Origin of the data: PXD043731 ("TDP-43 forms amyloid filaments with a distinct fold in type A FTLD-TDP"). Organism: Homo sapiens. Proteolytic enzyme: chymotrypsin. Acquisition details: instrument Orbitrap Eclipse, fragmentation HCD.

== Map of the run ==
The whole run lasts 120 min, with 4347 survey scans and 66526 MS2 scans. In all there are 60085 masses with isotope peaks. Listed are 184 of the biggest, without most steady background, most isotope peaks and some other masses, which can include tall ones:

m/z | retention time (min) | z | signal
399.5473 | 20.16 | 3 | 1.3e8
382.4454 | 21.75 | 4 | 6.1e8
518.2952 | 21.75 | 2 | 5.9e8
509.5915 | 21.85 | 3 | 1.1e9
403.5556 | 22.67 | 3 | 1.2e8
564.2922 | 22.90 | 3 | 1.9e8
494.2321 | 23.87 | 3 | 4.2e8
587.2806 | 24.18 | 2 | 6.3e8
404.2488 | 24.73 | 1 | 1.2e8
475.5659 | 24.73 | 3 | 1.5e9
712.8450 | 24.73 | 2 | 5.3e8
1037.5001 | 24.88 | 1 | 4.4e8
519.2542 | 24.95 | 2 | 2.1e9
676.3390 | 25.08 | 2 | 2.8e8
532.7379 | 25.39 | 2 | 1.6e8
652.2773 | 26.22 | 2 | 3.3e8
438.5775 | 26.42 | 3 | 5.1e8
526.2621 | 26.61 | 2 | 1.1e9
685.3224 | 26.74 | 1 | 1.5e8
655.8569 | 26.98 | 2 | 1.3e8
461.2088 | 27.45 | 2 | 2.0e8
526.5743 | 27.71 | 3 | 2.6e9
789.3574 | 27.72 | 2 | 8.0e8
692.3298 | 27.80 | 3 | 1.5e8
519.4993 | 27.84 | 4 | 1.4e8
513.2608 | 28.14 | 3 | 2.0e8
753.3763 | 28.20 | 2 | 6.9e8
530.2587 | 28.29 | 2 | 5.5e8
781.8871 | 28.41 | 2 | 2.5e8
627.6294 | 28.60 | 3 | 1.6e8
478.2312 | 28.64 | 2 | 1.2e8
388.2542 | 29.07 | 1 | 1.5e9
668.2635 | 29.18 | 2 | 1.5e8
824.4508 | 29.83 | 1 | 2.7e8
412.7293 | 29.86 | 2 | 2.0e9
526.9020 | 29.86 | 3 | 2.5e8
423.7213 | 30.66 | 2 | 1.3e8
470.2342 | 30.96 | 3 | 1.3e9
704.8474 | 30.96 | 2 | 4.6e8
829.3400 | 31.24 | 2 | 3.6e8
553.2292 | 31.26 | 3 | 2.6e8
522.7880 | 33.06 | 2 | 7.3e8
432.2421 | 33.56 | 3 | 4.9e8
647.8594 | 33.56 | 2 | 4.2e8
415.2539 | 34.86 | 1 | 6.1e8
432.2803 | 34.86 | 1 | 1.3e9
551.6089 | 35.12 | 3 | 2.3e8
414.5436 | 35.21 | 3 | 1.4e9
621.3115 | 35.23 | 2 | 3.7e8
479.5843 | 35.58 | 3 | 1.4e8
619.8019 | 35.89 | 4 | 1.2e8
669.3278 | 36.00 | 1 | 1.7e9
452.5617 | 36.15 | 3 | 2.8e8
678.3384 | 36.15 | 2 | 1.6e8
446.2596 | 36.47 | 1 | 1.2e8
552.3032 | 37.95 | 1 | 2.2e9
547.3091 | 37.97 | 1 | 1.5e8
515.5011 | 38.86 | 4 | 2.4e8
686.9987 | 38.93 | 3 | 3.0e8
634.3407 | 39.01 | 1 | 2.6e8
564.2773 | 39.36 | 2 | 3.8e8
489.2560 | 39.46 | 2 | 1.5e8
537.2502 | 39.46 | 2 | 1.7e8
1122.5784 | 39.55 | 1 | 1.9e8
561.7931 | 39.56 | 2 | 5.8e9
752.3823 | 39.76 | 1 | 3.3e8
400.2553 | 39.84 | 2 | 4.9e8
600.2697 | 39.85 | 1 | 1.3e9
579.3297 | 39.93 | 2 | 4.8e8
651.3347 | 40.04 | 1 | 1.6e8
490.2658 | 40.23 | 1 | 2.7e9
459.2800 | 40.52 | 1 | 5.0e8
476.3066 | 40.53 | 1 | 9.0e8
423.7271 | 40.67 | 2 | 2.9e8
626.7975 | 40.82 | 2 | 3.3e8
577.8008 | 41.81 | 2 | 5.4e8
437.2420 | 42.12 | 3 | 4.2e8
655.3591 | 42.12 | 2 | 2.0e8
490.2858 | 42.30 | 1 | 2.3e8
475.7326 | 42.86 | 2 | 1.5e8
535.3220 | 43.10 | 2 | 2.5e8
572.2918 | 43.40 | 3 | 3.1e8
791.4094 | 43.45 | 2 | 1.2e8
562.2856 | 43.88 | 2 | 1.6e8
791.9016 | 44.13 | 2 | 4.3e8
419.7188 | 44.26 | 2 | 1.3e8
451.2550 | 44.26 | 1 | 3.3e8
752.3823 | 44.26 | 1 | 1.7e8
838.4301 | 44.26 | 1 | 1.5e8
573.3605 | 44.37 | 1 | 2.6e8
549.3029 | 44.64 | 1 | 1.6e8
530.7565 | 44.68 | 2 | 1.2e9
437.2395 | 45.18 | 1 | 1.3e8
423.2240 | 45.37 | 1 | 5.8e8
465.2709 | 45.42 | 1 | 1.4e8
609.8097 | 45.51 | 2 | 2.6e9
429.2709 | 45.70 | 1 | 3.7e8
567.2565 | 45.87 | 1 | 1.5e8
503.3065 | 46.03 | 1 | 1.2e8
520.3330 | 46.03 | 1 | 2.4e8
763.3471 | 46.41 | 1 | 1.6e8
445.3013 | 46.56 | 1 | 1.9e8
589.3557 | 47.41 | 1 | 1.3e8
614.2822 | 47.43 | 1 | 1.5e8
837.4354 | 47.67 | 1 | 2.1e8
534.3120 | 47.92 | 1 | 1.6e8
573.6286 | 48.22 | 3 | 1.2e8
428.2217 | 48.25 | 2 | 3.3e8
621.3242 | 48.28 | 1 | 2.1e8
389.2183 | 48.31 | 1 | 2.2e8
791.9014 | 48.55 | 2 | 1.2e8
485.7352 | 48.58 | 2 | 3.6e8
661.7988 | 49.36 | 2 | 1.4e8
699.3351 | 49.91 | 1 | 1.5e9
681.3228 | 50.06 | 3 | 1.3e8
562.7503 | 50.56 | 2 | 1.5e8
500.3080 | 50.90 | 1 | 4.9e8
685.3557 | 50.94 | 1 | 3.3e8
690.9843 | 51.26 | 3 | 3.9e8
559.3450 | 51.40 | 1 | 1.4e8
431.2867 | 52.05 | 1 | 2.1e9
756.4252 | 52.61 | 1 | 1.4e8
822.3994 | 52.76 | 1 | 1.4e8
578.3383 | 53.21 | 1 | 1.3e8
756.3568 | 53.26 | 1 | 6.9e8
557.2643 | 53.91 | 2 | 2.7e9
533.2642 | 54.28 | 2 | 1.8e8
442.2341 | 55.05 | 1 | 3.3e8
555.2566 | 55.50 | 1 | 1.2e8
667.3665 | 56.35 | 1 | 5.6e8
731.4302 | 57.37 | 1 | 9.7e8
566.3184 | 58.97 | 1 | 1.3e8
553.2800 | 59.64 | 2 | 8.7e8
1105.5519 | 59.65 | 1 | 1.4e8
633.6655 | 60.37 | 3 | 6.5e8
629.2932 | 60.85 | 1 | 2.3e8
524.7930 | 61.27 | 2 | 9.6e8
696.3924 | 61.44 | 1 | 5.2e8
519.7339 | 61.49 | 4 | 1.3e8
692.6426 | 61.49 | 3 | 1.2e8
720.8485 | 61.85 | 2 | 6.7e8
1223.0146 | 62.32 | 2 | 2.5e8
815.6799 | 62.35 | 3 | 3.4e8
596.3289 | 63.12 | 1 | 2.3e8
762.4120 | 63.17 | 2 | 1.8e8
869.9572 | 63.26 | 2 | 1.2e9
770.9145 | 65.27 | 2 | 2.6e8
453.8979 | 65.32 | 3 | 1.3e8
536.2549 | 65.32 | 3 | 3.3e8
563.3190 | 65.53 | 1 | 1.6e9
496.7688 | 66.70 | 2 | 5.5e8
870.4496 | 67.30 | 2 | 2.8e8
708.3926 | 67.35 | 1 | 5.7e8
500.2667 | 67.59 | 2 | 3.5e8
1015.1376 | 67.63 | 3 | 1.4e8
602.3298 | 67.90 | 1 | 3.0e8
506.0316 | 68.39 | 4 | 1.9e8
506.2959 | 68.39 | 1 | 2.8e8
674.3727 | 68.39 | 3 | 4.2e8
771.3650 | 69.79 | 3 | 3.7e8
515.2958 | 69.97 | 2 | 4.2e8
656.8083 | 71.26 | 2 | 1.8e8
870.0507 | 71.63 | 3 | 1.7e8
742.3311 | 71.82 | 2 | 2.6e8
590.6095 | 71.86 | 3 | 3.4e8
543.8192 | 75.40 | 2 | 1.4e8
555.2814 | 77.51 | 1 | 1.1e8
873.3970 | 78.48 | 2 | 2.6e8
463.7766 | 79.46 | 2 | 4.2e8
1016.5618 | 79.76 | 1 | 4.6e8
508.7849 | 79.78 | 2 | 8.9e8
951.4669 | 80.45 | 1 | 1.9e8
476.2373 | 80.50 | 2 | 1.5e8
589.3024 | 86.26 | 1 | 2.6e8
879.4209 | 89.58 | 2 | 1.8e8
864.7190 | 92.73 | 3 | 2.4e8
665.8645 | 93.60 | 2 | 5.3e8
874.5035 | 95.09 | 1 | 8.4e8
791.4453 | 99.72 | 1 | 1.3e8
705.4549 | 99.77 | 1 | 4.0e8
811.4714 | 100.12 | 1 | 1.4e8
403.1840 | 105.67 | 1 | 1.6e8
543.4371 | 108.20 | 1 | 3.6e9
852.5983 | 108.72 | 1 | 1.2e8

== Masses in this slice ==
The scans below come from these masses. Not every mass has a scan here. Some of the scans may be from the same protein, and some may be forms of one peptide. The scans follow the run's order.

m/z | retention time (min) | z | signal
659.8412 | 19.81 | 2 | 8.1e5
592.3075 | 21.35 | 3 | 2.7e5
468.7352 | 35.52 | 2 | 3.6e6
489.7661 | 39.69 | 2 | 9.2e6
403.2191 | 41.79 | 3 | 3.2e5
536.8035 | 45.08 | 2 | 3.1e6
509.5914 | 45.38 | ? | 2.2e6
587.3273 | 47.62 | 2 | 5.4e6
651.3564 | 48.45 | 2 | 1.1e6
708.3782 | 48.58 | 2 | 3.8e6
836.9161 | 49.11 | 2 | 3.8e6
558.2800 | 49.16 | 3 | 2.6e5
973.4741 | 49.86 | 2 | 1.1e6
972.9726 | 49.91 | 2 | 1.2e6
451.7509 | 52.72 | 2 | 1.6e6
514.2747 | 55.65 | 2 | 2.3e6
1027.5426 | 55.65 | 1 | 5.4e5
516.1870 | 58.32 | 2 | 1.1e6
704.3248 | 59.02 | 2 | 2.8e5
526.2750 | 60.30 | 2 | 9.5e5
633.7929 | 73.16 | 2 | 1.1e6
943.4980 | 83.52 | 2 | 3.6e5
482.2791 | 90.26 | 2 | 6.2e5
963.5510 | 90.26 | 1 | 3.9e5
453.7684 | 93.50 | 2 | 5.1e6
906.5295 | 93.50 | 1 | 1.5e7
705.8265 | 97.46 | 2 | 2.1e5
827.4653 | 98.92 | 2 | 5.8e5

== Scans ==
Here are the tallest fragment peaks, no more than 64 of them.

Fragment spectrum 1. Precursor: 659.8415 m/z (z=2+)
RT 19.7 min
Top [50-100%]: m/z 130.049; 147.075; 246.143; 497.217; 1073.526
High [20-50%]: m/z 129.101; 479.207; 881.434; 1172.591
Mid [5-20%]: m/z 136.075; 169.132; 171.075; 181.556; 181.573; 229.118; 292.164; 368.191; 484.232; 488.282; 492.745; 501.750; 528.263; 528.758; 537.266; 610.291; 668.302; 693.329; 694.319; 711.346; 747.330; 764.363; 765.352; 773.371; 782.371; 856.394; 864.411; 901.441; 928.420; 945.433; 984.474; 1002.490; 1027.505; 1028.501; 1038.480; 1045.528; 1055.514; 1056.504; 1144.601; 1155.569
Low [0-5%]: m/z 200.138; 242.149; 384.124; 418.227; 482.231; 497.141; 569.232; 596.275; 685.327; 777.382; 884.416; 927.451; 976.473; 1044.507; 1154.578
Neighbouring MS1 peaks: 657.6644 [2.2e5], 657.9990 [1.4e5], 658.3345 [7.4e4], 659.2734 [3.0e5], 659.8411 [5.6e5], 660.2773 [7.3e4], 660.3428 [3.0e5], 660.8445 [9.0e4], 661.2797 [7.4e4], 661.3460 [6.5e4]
Best candidate: KYPVGNNQTAVQ
Match confidence: near certain, 99%
Lower-ranked matches: -
Matched peaks:
130.049	y(1)-NH3
136.075	immonium Y
147.075	y(1)
229.118	y(2)-NH3
246.143	y(2)
292.164	b(2)
368.191	internal-PVGN
418.227	y(4)
482.231	internal-PVGNN
488.282	b(4)
492.745	b(9)-H2O++
501.750	b(9)++
528.263	b(10)-H2O++
528.758	b(10)-NH3++
537.266	b(10)++
610.291	internal-PVGNNQ
884.416	b(8)-NH3
901.441	b(8)
984.474	b(9)-H2O
1002.490	b(9)
1027.505	y(10)
1045.528	a(10)
1055.514	b(10)-H2O
1056.504	b(10)-NH3
1073.526	b(10)
1144.601	a(11)
1154.578	b(11)-H2O
1155.569	b(11)-NH3
1172.591	b(11)

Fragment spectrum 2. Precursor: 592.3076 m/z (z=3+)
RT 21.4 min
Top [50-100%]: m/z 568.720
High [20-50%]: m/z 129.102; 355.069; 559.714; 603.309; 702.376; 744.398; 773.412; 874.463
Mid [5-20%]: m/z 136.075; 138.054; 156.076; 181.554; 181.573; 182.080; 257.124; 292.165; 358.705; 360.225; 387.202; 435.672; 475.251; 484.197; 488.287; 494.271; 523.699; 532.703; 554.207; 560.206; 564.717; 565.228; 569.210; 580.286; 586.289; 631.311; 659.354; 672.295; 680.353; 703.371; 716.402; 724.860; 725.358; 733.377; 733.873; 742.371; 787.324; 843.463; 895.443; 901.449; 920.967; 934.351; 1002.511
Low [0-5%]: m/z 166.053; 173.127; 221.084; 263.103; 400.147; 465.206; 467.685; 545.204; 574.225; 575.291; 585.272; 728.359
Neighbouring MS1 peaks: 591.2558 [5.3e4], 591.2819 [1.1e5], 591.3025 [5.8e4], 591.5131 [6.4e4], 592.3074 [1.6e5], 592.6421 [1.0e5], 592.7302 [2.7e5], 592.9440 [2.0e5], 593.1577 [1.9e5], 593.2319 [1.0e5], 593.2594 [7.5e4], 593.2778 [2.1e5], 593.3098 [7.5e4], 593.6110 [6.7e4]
Against scan 1, the neutral mass is about 456.23 Da heavier. Shared peaks include that scan's b(2), b(4), b(8) and b(9). Moved by the same mass: scan 1's y(1) to 603.309 (y(5) here), y(2) to 702.376 (y(6) here), y(4) to 874.463 (y(8) here).
Best candidate: KYPVGNNQTAVQDNVK
Match confidence: near certain, 99%
Lower-ranked matches: -
Matched peaks:
129.102	y(1)-H2O
136.075	immonium Y
292.165	b(2)
360.225	y(3)
387.202	b(7)++
475.251	y(4)
488.287	b(4)
586.289	y(5)-NH3
603.309	y(5)
659.354	b(6)
702.376	y(6)
733.377	y(14)-H2O++
733.873	y(14)-NH3++
742.371	y(14)++
773.412	y(7)
874.463	y(8)
901.449	b(8)
1002.511	b(9)

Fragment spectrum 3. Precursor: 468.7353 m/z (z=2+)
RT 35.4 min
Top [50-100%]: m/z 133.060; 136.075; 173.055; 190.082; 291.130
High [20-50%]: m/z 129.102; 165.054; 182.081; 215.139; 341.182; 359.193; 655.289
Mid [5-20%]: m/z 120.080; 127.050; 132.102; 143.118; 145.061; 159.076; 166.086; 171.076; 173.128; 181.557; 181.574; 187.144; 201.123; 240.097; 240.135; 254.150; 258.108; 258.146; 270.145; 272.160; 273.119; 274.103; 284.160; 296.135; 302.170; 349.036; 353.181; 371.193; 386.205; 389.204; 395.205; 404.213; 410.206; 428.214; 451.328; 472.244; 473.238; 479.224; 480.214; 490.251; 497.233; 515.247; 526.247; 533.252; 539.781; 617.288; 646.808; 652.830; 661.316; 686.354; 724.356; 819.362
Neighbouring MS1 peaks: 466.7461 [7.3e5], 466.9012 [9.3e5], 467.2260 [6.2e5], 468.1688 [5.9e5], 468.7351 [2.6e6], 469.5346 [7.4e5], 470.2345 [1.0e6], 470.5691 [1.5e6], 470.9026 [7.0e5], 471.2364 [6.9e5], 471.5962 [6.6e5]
Best candidate: SGITSSLTGN
Match confidence: near certain, 99%
Lower-ranked matches: -
Matched peaks:
127.050	b(2)-H2O
133.060	y(1)
145.061	b(2)
159.076	internal-TG
173.055	y(2)-NH3
173.128	internal-SL-CO
187.144	internal-IT-CO
190.082	y(2)
201.123	internal-SL
215.139	internal-IT
240.135	b(3)-H2O
254.150	internal-GIT-H2O
258.146	b(3)
272.160	internal-GIT
273.119	y(3)-H2O
274.103	y(3)-NH3
284.160	internal-ITS-H2O
291.130	y(3)
302.170	internal-ITS
341.182	b(4)-H2O
359.193	b(4)
386.205	y(4)-H2O
389.204	internal-ITSS
404.213	y(4)
428.214	b(5)-H2O
473.238	y(5)-H2O
515.247	b(6)-H2O
533.252	b(6)
661.316	y(7)-H2O

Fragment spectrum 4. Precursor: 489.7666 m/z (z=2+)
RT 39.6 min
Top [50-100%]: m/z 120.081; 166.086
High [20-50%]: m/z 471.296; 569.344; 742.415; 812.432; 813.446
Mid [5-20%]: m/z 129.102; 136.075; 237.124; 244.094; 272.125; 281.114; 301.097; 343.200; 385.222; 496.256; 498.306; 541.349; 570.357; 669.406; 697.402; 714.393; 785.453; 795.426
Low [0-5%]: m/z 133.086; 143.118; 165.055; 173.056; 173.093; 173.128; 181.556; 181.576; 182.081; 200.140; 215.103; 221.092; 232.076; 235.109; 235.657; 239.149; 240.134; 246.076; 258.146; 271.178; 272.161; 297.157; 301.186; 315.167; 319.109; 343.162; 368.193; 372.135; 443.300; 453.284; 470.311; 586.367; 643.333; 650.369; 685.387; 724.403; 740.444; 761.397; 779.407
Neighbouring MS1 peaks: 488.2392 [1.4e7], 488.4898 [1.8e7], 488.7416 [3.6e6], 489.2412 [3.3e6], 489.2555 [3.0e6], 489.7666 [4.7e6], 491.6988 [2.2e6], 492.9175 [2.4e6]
Best candidate: KATAVVDGAF
Match confidence: near certain, 99%
Lower-ranked matches: -
Matched peaks:
120.081	immonium F
166.086	y(1)
173.056	internal-DG
173.093	internal-AT
200.140	b(2)
215.103	internal-VD
237.124	y(2)
244.094	internal-DGA
272.125	internal-VDG
272.161	internal-TAV
301.186	b(3)
343.162	internal-VDGA
343.200	b(7)++
443.300	a(5)
453.284	b(5)-H2O
471.296	b(5)
570.357	b(6)
685.387	b(7)
724.403	b(8)-H2O
742.415	b(8)
761.397	y(8)-H2O
779.407	y(8)
785.453	a(9)
795.426	b(9)-H2O
813.446	b(9)

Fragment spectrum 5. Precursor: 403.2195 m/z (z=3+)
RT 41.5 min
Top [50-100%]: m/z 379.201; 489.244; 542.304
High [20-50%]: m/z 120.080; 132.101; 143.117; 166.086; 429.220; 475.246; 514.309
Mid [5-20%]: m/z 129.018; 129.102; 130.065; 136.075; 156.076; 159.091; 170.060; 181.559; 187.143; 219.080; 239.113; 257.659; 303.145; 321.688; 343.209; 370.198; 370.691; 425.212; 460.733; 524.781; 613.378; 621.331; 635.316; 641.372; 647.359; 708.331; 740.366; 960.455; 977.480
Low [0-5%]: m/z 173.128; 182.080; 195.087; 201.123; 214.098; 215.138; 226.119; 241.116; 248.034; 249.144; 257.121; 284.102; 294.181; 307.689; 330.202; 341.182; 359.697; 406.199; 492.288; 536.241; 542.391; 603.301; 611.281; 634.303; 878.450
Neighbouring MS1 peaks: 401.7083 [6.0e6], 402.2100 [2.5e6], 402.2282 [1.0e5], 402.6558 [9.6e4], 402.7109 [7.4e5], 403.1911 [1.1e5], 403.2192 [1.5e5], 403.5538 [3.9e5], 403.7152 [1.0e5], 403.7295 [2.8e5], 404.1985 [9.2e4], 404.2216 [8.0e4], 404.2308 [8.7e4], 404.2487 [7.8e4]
Best candidate: RRLSEDYGVL
Match confidence: near certain, 99%
Lower-ranked matches: -
Matched peaks:
132.101	y(1)
136.075	immonium Y
321.688	b(5)++
370.198	b(6)-H2O++
370.691	b(6)-NH3++
379.201	b(6)++
460.733	b(7)++
489.244	b(8)++
740.366	b(6)-NH3
960.455	b(8)-NH3
977.480	b(8)

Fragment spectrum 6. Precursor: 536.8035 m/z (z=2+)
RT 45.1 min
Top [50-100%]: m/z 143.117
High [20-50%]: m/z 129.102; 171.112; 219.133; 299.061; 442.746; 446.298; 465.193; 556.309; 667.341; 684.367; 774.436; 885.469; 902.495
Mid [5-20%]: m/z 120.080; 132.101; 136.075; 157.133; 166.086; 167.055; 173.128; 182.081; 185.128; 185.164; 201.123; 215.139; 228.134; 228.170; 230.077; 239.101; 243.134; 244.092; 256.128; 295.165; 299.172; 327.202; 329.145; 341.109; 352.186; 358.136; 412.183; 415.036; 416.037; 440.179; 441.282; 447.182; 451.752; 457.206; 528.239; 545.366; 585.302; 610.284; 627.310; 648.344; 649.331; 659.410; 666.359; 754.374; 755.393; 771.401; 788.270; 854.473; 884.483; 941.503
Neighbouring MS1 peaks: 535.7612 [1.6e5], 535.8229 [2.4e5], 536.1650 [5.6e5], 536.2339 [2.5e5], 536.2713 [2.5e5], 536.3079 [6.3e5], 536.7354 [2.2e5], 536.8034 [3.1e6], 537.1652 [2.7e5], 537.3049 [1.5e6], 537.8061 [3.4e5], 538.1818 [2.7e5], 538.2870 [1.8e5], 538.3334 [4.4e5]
Best candidate: AVQDNVKVSL
Match confidence: near certain, 99%
Lower-ranked matches: -
Matched peaks:
132.101	y(1)
143.117	a(2)
171.112	b(2)
201.123	y(2)-H2O
219.133	y(2)
228.134	internal-VQ
228.170	internal-VK
230.077	internal-DN
244.092	internal-QD
299.172	b(3)
329.145	internal-DNV
358.136	internal-QDN
441.282	internal-NVKV
442.746	y(8)-H2O++
446.298	y(4)
451.752	y(8)++
457.206	internal-VQDN
528.239	b(5)
545.366	y(5)
610.284	b(6)-NH3
627.310	b(6)
659.410	y(6)
774.436	y(7)
854.473	b(8)
884.483	y(8)-H2O
885.469	y(8)-NH3
902.495	y(8)
941.503	b(9)

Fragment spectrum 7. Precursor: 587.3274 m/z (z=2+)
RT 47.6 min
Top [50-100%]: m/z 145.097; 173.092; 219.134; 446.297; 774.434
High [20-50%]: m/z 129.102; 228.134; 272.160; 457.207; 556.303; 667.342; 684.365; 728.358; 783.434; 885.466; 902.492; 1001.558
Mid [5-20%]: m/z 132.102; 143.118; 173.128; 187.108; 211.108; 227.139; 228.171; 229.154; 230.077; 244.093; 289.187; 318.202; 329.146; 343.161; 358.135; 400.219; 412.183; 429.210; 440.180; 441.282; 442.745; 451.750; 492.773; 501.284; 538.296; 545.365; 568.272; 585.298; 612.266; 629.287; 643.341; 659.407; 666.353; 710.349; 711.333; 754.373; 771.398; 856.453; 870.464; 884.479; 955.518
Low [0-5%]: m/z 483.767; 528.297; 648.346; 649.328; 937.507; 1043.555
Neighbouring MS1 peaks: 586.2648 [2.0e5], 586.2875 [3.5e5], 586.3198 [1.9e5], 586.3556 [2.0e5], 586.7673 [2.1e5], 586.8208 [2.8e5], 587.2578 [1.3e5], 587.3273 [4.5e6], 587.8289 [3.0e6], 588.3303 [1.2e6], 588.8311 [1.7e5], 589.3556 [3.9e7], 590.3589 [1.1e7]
Compared with scan 6, this peptide measures about 101.05 Da heavier. Shared peaks include that scan's y(1), y(2), y(4), y(5), y(6), y(7), y(8) and y(8)++. Moved by the same mass: that scan's b(2) to 272.160 (b(3) here), b(3) to 400.219 (b(4) here), b(5) to 629.287 (b(6) here), b(6) to 728.358 (b(7) here), b(8) to 955.518 (b(9) here).
Best candidate: TAVQDNVKVSL
Match confidence: near certain, 99%
Lower-ranked matches: -
Matched peaks:
132.102	y(1)
145.097	a(2)
173.092	b(2)
187.108	internal-VS
219.134	y(2)
228.134	internal-VQ
228.171	internal-VK
230.077	internal-DN
244.093	internal-QD
272.160	b(3)
318.202	y(3)
329.146	internal-DNV
343.161	internal-VQD
358.135	internal-QDN
400.219	b(4)
441.282	internal-NVKV
442.745	y(8)-H2O++
446.297	y(4)
451.750	y(8)++
457.207	internal-VQDN
492.773	y(9)-NH3++
501.284	y(9)++
545.365	y(5)
612.266	b(6)-NH3
629.287	b(6)
659.407	y(6)
710.349	b(7)-H2O
711.333	b(7)-NH3
728.358	b(7)
774.434	y(7)
856.453	b(8)
884.479	y(8)-H2O
885.466	y(8)-NH3
902.492	y(8)
937.507	b(9)-H2O
955.518	b(9)
1001.558	y(9)

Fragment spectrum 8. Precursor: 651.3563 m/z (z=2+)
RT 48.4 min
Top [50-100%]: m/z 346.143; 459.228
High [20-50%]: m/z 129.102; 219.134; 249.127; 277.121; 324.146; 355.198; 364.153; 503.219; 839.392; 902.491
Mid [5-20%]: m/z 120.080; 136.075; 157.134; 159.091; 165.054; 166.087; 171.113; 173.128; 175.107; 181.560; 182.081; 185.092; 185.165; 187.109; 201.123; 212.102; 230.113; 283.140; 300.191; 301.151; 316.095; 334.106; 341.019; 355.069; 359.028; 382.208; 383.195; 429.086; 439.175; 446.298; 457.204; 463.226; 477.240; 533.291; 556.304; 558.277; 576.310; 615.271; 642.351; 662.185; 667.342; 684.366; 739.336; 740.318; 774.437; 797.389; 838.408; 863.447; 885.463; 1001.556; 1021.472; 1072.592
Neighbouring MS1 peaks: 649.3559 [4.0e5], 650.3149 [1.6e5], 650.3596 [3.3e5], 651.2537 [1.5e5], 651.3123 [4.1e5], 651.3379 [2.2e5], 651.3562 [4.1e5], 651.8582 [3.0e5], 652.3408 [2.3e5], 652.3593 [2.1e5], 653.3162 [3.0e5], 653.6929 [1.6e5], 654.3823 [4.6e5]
Relative to scan 7, this peptide measures about 128.06 Da heavier. The peaks in common include scan 7's y(2), y(4), y(7), y(8) and y(9). Shifted by that mass: that scan's b(2) to 301.151 (b(3) here).
Best candidate: QTAVQDNVKVSL
Match confidence: near certain, 99%
Lower-ranked matches: -
Matched peaks:
201.123	y(2)-H2O
212.102	b(2)-H2O
219.134	y(2)
230.113	b(2)
283.140	b(3)-H2O
300.191	y(3)-H2O
301.151	b(3)
382.208	b(4)-H2O
383.195	b(4)-NH3
446.298	y(4)
457.204	internal-VQDN
533.291	b(10)-H2O++
642.351	prec-H2O++
739.336	b(7)-H2O
740.318	b(7)-NH3
774.437	y(7)
838.408	b(8)-H2O
839.392	b(8)-NH3
885.463	y(8)-NH3
902.491	y(8)
1001.556	y(9)
1072.592	y(10)

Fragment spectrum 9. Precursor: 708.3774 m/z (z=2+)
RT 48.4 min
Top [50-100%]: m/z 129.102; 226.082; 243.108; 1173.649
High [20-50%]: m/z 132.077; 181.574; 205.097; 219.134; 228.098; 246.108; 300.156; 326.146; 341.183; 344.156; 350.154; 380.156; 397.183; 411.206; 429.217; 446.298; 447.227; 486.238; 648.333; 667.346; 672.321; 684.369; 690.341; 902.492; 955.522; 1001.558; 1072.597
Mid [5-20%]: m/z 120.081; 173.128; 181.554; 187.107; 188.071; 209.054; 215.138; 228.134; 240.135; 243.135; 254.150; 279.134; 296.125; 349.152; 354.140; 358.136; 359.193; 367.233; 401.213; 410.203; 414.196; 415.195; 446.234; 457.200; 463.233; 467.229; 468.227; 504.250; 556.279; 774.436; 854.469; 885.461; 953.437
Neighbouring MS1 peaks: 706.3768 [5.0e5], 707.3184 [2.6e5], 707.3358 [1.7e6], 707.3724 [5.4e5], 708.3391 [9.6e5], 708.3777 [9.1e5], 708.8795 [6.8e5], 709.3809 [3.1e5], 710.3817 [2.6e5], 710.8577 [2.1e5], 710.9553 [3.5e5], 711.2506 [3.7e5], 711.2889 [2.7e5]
Compared with scan 8, the neutral mass is about 114.04 Da heavier. The peaks in common include that scan's y(2), y(4), y(7), y(8), y(9) and y(10). Shifted by that mass: scan 8's b(2) to 344.156 (b(3) here), b(3) to 415.195 (b(4) here).
Best candidate: NQTAVQDNVKVSL
Match confidence: near certain, 99%
Lower-ranked matches: -
Matched peaks:
219.134	y(2)
226.082	b(2)-NH3
243.108	b(2)
326.146	b(3)-H2O
344.156	b(3)
358.136	internal-QDN
397.183	b(4)-H2O
414.196	internal-AVQD
415.195	b(4)
446.298	y(4)
774.436	y(7)
885.461	y(8)-NH3
902.492	y(8)
953.437	b(9)-NH3
1001.558	y(9)
1072.597	y(10)
1173.649	y(11)

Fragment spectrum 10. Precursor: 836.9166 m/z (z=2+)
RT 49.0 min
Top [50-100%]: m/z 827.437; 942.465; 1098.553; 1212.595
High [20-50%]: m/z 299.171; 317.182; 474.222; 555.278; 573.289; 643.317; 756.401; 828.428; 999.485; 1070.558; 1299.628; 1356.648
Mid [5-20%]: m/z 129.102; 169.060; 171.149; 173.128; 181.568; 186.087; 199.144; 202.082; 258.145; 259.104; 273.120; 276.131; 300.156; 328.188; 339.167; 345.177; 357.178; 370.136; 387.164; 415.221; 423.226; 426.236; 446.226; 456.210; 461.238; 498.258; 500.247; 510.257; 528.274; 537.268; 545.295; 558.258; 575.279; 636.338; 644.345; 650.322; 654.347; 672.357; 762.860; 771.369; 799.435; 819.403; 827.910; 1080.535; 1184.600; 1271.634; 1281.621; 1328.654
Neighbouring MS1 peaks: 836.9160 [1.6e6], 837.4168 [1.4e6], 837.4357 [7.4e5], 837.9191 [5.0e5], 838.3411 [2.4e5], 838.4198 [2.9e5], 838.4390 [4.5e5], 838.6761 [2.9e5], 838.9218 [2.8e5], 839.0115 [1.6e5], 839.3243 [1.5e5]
Best candidate: SLGRNDLADGVNSGQGL
Match confidence: near certain, 99%
Lower-ranked matches: -
Matched peaks:
173.128	a(2)
186.087	internal-GQ
202.082	internal-NS
258.145	b(3)
259.104	internal-NSG
273.120	internal-SGQ
299.171	y(3)-H2O
300.156	y(3)-NH3
317.182	y(3)
357.178	y(4)-NH3
387.164	internal-NSGQ
461.238	y(5)
500.247	b(10)++
558.258	y(6)-NH3
575.279	y(6)
643.317	b(6)
650.322	b(13)++
756.401	b(7)
762.860	b(16)-NH3++
771.369	b(16)++
827.437	b(8)
827.910	prec-H2O++
942.465	b(9)
999.485	b(10)
1070.558	a(11)
1080.535	b(11)-H2O
1098.553	b(11)
1184.600	a(12)
1212.595	b(12)
1271.634	a(13)
1281.621	b(13)-H2O
1299.628	b(13)
1328.654	a(14)
1356.648	b(14)

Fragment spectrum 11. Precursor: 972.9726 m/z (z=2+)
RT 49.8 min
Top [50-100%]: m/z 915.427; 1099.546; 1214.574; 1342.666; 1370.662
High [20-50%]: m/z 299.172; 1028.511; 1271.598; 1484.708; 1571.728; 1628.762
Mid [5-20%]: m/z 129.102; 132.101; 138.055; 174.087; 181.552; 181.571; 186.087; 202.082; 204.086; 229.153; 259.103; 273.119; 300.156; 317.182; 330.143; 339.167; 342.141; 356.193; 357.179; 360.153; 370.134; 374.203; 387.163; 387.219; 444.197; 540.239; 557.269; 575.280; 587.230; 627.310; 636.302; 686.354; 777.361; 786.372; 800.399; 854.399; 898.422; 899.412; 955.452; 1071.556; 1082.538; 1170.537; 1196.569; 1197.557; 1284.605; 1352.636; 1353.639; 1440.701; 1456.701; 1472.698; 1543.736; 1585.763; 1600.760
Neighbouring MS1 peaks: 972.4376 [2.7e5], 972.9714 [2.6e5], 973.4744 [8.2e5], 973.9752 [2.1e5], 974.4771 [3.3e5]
Against scan 10, this peptide measures about 272.11 Da heavier. Shared peaks include that scan's y(3) and y(6). Moved by the same mass: scan 10's b(6) to 915.427 (b(9) here), b(7) to 1028.511 (b(10) here), b(8) to 1099.546 (b(11) here), b(9) to 1214.574 (b(12) here), b(10) to 1271.598 (b(13) here).
Best candidate: TGNSLGRNDLADGVNSGQGL
Match confidence: near certain, 99%
Lower-ranked matches: -
Matched peaks:
132.101	y(1)
174.087	internal-NS-CO
186.087	internal-GQ
202.082	internal-NS
259.103	internal-GNS
273.119	b(3)
299.172	y(3)-H2O
300.156	y(3)-NH3
317.182	y(3)
330.143	internal-SGQG
342.141	b(4)-H2O
356.193	y(4)-H2O
357.179	y(4)-NH3
360.153	b(4)
374.203	y(4)
387.163	internal-NSGQ
557.269	y(6)-H2O
575.280	y(6)
636.302	b(13)++
686.354	b(7)
777.361	b(16)-H2O++
786.372	b(16)++
800.399	b(8)
898.422	b(19)-H2O++
899.412	y(10)-H2O
915.427	b(9)
1028.511	b(10)
1071.556	a(11)
1099.546	b(11)
1196.569	b(12)-H2O
1197.557	b(12)-NH3
1214.574	b(12)
1271.598	b(13)
1342.666	a(14)
1353.639	b(14)-NH3
1370.662	b(14)
1472.698	y(15)
1484.708	b(15)
1543.736	a(16)
1571.728	b(16)
1600.760	a(17)
1628.762	b(17)

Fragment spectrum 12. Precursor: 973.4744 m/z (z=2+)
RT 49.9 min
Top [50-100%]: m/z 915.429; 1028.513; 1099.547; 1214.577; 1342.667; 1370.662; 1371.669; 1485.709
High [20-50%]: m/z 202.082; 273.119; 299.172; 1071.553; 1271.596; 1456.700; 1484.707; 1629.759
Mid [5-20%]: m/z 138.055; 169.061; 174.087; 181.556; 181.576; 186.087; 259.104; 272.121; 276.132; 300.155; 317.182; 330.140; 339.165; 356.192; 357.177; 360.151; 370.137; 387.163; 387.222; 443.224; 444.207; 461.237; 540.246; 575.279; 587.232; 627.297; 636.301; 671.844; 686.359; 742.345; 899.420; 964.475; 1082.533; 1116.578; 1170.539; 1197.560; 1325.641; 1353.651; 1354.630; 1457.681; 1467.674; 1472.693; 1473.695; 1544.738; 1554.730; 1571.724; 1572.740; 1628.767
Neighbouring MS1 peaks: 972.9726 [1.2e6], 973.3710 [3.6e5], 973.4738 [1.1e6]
Best candidate: TGNSLGRNDLADGVNSGQGL selected as M+1
Match confidence: near certain, 99%
Lower-ranked matches: -
Matched peaks:
174.087	internal-NS-CO
186.087	internal-GQ
202.082	internal-NS
259.104	internal-GNS
273.119	b(3)
299.172	y(3)-H2O
300.155	y(3)-NH3
317.182	y(3)
330.140	internal-SGQG
356.192	y(4)-H2O
357.177	y(4)-NH3
360.151	b(4)
387.163	internal-NSGQ
443.224	y(5)-H2O
444.207	y(5)-NH3
461.237	y(5)
575.279	y(6)
627.297	b(13)-H2O++
636.301	b(13)++
686.359	b(7)
899.420	y(10)-H2O
915.429	b(9)
1028.513	b(10)
1071.553	a(11)
1082.533	b(11)-NH3
1099.547	b(11)
1197.560	b(12)-NH3
1214.577	b(12)
1271.596	b(13)
1342.667	a(14)
1353.651	b(14)-NH3
1370.662	b(14)
1371.669	b(14) 13C
1467.674	b(15)-NH3
1484.707	b(15)
1485.709	b(15) 13C
1628.767	b(17)
1629.759	b(17) 13C

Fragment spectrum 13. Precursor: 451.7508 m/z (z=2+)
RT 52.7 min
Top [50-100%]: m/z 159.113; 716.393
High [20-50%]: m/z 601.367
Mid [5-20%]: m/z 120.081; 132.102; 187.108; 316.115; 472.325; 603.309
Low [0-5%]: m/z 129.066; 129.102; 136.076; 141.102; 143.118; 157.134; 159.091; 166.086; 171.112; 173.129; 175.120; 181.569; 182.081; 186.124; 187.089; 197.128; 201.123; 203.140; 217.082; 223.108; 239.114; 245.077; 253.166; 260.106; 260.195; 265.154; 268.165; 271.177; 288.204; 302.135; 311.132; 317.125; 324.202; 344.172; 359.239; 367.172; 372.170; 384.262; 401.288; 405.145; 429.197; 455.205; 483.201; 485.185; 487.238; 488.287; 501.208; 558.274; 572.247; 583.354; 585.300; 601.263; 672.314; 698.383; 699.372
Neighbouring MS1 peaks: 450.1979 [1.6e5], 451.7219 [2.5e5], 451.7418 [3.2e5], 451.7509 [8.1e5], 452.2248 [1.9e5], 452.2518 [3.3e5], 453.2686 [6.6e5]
Best candidate: SVDEALRL
Match confidence: near certain, 99%
Lower-ranked matches: -
Matched peaks:
132.102	y(1)
159.113	a(2)
187.108	b(2)
217.082	internal-DE-CO
245.077	internal-DE
271.177	y(2)-NH3
288.204	y(2)
302.135	b(3)
316.115	internal-DEA
384.262	y(3)-NH3
401.288	y(3)
429.197	internal-DEAL
472.325	y(4)
583.354	y(5)-H2O
601.367	y(5)
698.383	y(6)-H2O
699.372	y(6)-NH3
716.393	y(6)

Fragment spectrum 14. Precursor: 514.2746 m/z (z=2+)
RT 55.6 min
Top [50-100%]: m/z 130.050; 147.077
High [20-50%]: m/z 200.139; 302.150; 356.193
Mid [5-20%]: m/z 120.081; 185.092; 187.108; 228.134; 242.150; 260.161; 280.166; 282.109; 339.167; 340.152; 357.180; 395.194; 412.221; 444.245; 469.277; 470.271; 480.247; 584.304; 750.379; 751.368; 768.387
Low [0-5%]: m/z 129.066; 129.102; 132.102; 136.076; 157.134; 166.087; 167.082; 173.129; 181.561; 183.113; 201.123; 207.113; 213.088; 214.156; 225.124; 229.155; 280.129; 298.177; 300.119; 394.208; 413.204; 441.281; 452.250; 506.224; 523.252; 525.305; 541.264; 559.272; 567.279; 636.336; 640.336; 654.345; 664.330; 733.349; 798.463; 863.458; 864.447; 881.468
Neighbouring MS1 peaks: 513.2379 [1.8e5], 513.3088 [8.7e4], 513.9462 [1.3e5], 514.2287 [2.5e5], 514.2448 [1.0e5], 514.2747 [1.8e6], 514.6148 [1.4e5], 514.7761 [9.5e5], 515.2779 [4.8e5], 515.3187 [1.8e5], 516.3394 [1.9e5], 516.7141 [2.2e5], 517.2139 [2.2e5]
Best candidate: NLQIDPSIQ
Match confidence: near certain, 99%
Lower-ranked matches: -
Matched peaks:
129.066	y(1)-H2O
130.050	y(1)-NH3
147.077	y(1)
167.082	internal-PS-H2O
173.129	internal-SI-CO
183.113	internal-SI-H2O
185.092	internal-PS
200.139	a(2)
201.123	internal-SI
213.088	internal-DP
228.134	b(2)
242.150	y(2)-H2O
260.161	y(2)
280.166	internal-PSI-H2O
282.109	internal-DPS-H2O
298.177	internal-PSI
300.119	internal-DPS
339.167	b(3)-NH3
356.193	b(3)
357.180	internal-QID
413.204	internal-IDPS
441.281	a(4)
444.245	y(4)
452.250	b(4)-NH3
469.277	b(4)
541.264	y(5)-H2O
559.272	y(5)
567.279	b(5)-NH3
584.304	b(5)
654.345	y(6)-H2O
664.330	b(6)-NH3
750.379	b(7)-H2O
751.368	b(7)-NH3
768.387	b(7)
863.458	b(8)-H2O
864.447	b(8)-NH3
881.468	b(8)

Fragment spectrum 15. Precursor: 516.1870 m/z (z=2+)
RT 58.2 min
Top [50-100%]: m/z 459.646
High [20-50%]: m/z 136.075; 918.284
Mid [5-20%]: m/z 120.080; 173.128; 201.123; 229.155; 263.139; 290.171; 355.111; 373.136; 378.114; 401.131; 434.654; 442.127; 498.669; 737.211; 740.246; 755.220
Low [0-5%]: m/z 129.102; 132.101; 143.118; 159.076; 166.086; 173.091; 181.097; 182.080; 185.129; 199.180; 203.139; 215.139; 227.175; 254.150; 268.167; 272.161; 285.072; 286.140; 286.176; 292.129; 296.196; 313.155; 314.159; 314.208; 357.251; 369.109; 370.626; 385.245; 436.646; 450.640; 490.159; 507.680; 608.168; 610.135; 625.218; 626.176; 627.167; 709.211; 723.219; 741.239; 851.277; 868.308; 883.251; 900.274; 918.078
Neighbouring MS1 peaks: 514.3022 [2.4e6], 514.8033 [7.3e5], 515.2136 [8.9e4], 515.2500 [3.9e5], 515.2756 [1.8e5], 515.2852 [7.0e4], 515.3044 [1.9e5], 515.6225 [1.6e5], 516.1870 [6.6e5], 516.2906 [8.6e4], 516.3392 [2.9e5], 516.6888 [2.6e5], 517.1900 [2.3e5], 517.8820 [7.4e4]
Best candidate: no peptide assigned

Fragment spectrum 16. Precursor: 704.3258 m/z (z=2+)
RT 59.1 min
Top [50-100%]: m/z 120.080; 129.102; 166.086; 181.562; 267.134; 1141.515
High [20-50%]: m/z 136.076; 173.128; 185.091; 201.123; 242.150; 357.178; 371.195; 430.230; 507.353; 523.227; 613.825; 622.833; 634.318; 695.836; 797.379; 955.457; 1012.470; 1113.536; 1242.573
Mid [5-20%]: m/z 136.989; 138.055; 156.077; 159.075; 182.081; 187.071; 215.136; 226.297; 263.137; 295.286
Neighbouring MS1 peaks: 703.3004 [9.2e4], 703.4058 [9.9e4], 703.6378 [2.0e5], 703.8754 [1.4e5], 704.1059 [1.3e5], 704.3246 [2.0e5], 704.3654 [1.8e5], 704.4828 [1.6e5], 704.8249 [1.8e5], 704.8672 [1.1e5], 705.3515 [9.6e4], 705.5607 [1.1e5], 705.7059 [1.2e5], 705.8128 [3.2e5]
Best candidate: KVSDGFYGTGETF
Match confidence: near certain, 99%
Lower-ranked matches: -
Matched peaks:
120.080	immonium F
136.076	immonium Y
159.075	internal-GT
166.086	y(1)
187.071	internal-GE
267.134	y(2)
430.230	b(4)
634.318	b(6)
797.379	b(7)
955.457	b(9)
1012.470	b(10)
1141.515	b(11)
1242.573	b(12)

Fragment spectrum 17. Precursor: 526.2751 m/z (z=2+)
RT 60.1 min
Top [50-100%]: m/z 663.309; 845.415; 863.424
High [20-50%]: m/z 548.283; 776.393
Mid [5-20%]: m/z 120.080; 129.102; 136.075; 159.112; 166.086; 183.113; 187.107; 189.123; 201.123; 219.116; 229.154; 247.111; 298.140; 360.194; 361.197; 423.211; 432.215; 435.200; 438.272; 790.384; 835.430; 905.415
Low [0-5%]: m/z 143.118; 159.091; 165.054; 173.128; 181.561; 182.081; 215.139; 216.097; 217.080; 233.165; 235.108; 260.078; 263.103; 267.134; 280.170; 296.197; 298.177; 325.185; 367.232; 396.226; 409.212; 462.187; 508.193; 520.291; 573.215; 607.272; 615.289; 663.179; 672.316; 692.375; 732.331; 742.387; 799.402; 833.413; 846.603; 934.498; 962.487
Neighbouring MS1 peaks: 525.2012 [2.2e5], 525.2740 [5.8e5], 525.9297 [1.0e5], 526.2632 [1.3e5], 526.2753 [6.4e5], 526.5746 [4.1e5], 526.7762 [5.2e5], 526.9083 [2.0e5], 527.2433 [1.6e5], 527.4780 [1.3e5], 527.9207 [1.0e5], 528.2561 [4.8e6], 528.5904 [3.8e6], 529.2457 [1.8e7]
Best candidate: RDYIDISVA
Match confidence: near certain, 99%
Lower-ranked matches: -
Matched peaks:
136.075	immonium Y
159.112	internal-SV-CO
173.128	internal-IS-CO
183.113	internal-IS-H2O
187.107	internal-SV
189.123	y(2)
201.123	internal-IS
423.211	b(7)-H2O++
432.215	b(7)++
435.200	b(3)
548.283	b(4)
663.309	b(5)
776.393	b(6)
835.430	a(7)
845.415	b(7)-H2O
863.424	b(7)
934.498	a(8)
962.487	b(8)

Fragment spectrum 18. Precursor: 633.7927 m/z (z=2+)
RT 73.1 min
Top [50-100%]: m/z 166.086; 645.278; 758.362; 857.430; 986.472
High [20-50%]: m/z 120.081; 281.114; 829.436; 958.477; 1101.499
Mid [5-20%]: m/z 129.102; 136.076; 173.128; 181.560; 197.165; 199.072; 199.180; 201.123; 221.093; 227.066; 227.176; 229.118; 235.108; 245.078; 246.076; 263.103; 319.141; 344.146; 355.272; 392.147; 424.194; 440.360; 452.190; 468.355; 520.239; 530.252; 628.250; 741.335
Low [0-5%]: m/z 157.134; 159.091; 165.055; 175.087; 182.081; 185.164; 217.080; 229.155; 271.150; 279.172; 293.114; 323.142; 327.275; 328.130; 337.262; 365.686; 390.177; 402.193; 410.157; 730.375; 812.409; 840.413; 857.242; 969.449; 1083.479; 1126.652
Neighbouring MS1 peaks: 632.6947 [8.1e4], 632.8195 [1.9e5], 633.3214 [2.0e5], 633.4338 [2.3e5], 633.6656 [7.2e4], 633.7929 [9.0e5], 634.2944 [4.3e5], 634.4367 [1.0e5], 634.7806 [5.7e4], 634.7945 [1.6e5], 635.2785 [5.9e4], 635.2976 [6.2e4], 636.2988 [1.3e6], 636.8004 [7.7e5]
Best candidate: RNMQDLVEDF
Match confidence: near certain, 99%
Lower-ranked matches: -
Matched peaks:
120.081	immonium F
166.086	y(1)
201.123	internal-DL-CO
217.080	internal-ED-CO
227.066	internal-ED-H2O
229.118	internal-DL
245.078	internal-ED
263.103	y(2)-H2O
271.150	b(2)
281.114	y(2)
323.142	b(5)++
344.146	internal-VED
392.147	y(3)-H2O
402.193	b(3)
410.157	y(3)
530.252	b(4)
628.250	b(5)-NH3
645.278	b(5)
741.335	b(6)-NH3
758.362	b(6)
829.436	a(7)
857.430	b(7)
958.477	a(8)
969.449	b(8)-NH3
986.472	b(8)
1101.499	b(9)

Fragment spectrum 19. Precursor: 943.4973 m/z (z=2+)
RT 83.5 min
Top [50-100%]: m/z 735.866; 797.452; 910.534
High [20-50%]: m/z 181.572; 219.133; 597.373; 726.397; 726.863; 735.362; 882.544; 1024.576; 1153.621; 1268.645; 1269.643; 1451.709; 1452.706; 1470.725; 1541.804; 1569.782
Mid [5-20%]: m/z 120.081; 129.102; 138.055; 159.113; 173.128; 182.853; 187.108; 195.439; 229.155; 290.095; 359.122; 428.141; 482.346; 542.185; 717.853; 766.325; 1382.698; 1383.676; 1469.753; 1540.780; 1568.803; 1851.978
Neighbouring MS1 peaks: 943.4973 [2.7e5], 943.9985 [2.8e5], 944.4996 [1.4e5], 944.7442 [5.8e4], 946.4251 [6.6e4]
Best candidate: RLIVDEAINEDNSVVSL
Match confidence: near certain, 99%
Lower-ranked matches: -
Matched peaks:
159.113	internal-SV-CO
187.108	internal-SV
219.133	y(2)
359.122	internal-NED
482.346	b(4)
597.373	b(5)
735.362	b(13)++
735.866	b(13)++ 13C
797.452	b(7)
882.544	a(8)
910.534	b(8)
1024.576	b(9)
1153.621	b(10)
1268.645	b(11)
1269.643	b(11) 13C
1382.698	b(12)
1451.709	b(13)-H2O
1452.706	b(13)-NH3
1568.803	b(14)

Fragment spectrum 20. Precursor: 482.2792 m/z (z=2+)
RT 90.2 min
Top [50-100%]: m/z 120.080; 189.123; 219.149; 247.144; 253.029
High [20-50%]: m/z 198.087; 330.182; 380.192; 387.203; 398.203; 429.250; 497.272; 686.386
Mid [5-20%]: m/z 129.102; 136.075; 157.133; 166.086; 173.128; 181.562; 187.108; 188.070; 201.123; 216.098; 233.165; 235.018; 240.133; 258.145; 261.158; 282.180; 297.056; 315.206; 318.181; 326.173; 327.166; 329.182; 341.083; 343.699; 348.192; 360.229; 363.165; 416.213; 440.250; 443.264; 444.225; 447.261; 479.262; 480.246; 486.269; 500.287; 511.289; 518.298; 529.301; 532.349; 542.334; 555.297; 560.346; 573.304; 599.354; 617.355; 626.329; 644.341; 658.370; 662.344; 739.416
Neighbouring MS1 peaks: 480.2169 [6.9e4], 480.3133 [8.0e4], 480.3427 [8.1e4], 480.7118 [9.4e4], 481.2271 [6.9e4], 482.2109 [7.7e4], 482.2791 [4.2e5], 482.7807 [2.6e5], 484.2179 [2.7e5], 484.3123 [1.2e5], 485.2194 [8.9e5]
Best candidate: VFISIGSALG
Match confidence: near certain, 99%
Lower-ranked matches: -
Matched peaks:
120.080	immonium F
189.123	y(2)
198.087	internal-GSA-H2O
216.098	internal-GSA
219.149	a(2)
240.133	internal-SIG-H2O
247.144	b(2)
258.145	internal-SIG
329.182	y(4)-H2O
330.182	internal-FIS-H2O
348.192	internal-FIS
360.229	b(3)
429.250	b(4)-H2O
447.261	b(4)
532.349	a(5)
542.334	b(5)-H2O
560.346	b(5)
599.354	b(6)-H2O
686.386	b(7)-H2O

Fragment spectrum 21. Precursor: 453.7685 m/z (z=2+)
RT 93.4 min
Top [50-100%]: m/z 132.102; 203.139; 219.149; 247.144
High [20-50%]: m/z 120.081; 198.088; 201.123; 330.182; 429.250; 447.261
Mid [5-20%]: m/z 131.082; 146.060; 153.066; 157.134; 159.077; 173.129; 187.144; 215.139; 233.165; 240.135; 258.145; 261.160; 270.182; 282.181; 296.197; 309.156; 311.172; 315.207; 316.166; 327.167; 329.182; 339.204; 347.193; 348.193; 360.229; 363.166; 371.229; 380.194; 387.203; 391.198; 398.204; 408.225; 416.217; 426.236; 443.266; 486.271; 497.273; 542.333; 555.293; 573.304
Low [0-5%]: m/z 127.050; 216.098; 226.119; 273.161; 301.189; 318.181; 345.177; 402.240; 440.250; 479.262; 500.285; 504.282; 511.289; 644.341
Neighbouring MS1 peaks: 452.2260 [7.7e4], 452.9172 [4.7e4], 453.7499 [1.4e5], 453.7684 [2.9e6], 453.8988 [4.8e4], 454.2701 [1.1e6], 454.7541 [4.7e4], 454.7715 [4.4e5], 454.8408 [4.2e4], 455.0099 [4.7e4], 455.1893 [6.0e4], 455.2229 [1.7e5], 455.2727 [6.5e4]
Against scan 20, the neutral mass is about 57.02 Da lighter. The peaks in common include that scan's b(2), b(3) and b(4). Shifted by that mass: that scan's y(2) to 132.102 (y(1) here).
Best candidate: VFISIGSAL
Match confidence: near certain, 99%
Lower-ranked matches: -
Matched peaks:
120.081	immonium F
131.082	internal-SA-CO
132.102	y(1)
159.077	internal-SA
173.129	internal-IS-CO
198.088	internal-GSA-H2O
201.123	internal-IS
203.139	y(2)
216.098	internal-GSA
219.149	a(2)
233.165	internal-FI-CO
240.135	internal-SIG-H2O
247.144	b(2)
258.145	internal-SIG
261.160	internal-FI
329.182	y(4)-H2O
330.182	internal-FIS-H2O
345.177	internal-SIGS
347.193	y(4)
348.193	internal-FIS
360.229	b(3)
371.229	internal-ISIG
429.250	b(4)-H2O
447.261	b(4)
542.333	b(5)-H2O

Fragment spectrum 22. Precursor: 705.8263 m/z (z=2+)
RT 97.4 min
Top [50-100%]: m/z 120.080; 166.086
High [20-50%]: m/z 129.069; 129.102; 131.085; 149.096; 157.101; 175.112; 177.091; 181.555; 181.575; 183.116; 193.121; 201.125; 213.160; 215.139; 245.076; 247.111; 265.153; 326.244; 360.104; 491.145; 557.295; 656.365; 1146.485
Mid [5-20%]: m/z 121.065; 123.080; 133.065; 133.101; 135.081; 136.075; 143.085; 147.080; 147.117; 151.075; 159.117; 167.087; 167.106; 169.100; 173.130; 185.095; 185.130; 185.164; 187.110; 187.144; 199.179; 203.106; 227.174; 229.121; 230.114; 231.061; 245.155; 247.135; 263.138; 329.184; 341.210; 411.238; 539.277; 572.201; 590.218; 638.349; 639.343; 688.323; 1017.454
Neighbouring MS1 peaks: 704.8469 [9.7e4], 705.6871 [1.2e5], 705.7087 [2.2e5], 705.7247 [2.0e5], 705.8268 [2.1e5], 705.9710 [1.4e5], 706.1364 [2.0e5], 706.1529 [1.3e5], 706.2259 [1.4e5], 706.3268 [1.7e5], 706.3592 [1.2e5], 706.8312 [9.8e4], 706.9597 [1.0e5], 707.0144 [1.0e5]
Best candidate: VDLTQVMDDEVF
Match confidence: very likely, 90%
Lower-ranked matches: -
Matched peaks:
120.080	immonium F
166.086	y(1)
187.110	a(2)
265.153	y(2)
329.184	internal-TQV
360.104	internal-DDE
491.145	internal-MDDE
539.277	b(5)-H2O
557.295	b(5)
638.349	b(6)-H2O
639.343	b(6)-NH3
656.365	b(6)
1017.454	b(9)
1146.485	b(10)

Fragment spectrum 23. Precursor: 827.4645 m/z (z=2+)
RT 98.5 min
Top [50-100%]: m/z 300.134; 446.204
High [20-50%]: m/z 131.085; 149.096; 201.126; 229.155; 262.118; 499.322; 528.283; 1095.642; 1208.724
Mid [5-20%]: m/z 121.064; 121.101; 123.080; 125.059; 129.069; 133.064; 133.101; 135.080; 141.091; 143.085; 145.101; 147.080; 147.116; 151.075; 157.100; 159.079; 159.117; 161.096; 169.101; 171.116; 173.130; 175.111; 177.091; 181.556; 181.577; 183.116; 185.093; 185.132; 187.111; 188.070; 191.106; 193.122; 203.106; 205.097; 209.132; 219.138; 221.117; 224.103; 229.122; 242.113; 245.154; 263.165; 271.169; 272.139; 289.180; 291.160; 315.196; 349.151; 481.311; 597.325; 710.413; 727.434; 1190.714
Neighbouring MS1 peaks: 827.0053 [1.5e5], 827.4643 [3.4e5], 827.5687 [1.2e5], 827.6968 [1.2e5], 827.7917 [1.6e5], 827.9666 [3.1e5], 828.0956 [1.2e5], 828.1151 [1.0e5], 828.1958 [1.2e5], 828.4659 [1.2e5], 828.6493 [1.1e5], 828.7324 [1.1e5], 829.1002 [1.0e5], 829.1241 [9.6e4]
Best candidate: KGLTVPIASIDIPSGW
Match confidence: very likely, 90%
Lower-ranked matches: -
Matched peaks:
205.097	y(1)
224.103	internal-PSG-H2O
242.113	internal-PSG
262.118	y(2)
349.151	y(3)
446.204	y(4)
481.311	b(5)-H2O
499.322	b(5)
597.325	internal-PIASID
1095.642	b(11)
1190.714	b(12)-H2O
1208.724	b(12)

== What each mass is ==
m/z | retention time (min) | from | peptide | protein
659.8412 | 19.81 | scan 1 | KYPVGNNQTAVQ | AQP1
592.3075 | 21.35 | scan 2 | KYPVGNNQTAVQDNVK | AQP1
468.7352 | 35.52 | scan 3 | SGITSSLTGN | AQP1
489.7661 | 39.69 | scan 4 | KATAVVDGAF | PRDX2
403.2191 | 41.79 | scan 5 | RRLSEDYGVL | PRDX2
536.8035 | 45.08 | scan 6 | AVQDNVKVSL | AQP1
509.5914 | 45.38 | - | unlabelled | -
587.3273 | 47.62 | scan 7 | TAVQDNVKVSL | AQP1
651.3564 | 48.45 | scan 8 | QTAVQDNVKVSL | AQP1
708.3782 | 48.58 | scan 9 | NQTAVQDNVKVSL | AQP1
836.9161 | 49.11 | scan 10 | SLGRNDLADGVNSGQGL | AQP1
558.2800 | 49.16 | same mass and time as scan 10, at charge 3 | SLGRNDLADGVNSGQGL | AQP1
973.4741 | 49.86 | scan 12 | TGNSLGRNDLADGVNSGQGL selected as M+1 | AQP1
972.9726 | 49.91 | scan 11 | TGNSLGRNDLADGVNSGQGL | AQP1
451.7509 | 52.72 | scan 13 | SVDEALRL | PRDX2
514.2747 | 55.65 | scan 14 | NLQIDPSIQ | KRT5 (or a close relative)
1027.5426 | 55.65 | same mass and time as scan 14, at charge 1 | NLQIDPSIQ | KRT5 (or a close relative)
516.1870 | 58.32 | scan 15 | unlabelled | -
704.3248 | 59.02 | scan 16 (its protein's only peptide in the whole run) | KVSDGFYGTGETF | OXR1 (rests on one peptide)
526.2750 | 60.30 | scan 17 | RDYIDISVA | DLST
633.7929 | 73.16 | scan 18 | RNMQDLVEDF | KRT5 (or a close relative)
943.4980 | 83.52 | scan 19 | RLIVDEAINEDNSVVSL | VCP
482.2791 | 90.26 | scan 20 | VFISIGSALG | AQP1
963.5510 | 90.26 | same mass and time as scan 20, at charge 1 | VFISIGSALG | AQP1
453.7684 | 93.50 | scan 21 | VFISIGSAL | AQP1
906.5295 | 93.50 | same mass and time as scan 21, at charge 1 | VFISIGSAL | AQP1
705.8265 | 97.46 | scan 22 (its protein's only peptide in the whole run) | VDLTQVMDDEVF | MGST1 (rests on one peptide)
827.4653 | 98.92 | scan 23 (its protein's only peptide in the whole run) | KGLTVPIASIDIPSGW | NAXE (rests on one peptide)

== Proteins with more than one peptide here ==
- Scans 1, 2, 3, 6, 7, 8, 9, 10, 11, 12, 20 and 21: 11 peptides of Aquaporin-1 (AQP1, P29972). These scans cover residues 25-34, 36-54 and 113-139 of its 269 residues.
- Scans 4, 5 and 13: 3 peptides of Peroxiredoxin-2 (PRDX2, P32119). These scans cover residues 16-25, 109-118 and 151-158 of its 198 residues.
- Scans 14 and 18: 2 peptides of Keratin, type II cytoskeletal 5 (KRT5, P13647). These scans cover residues 154-162 and 245-254 of its 590 residues.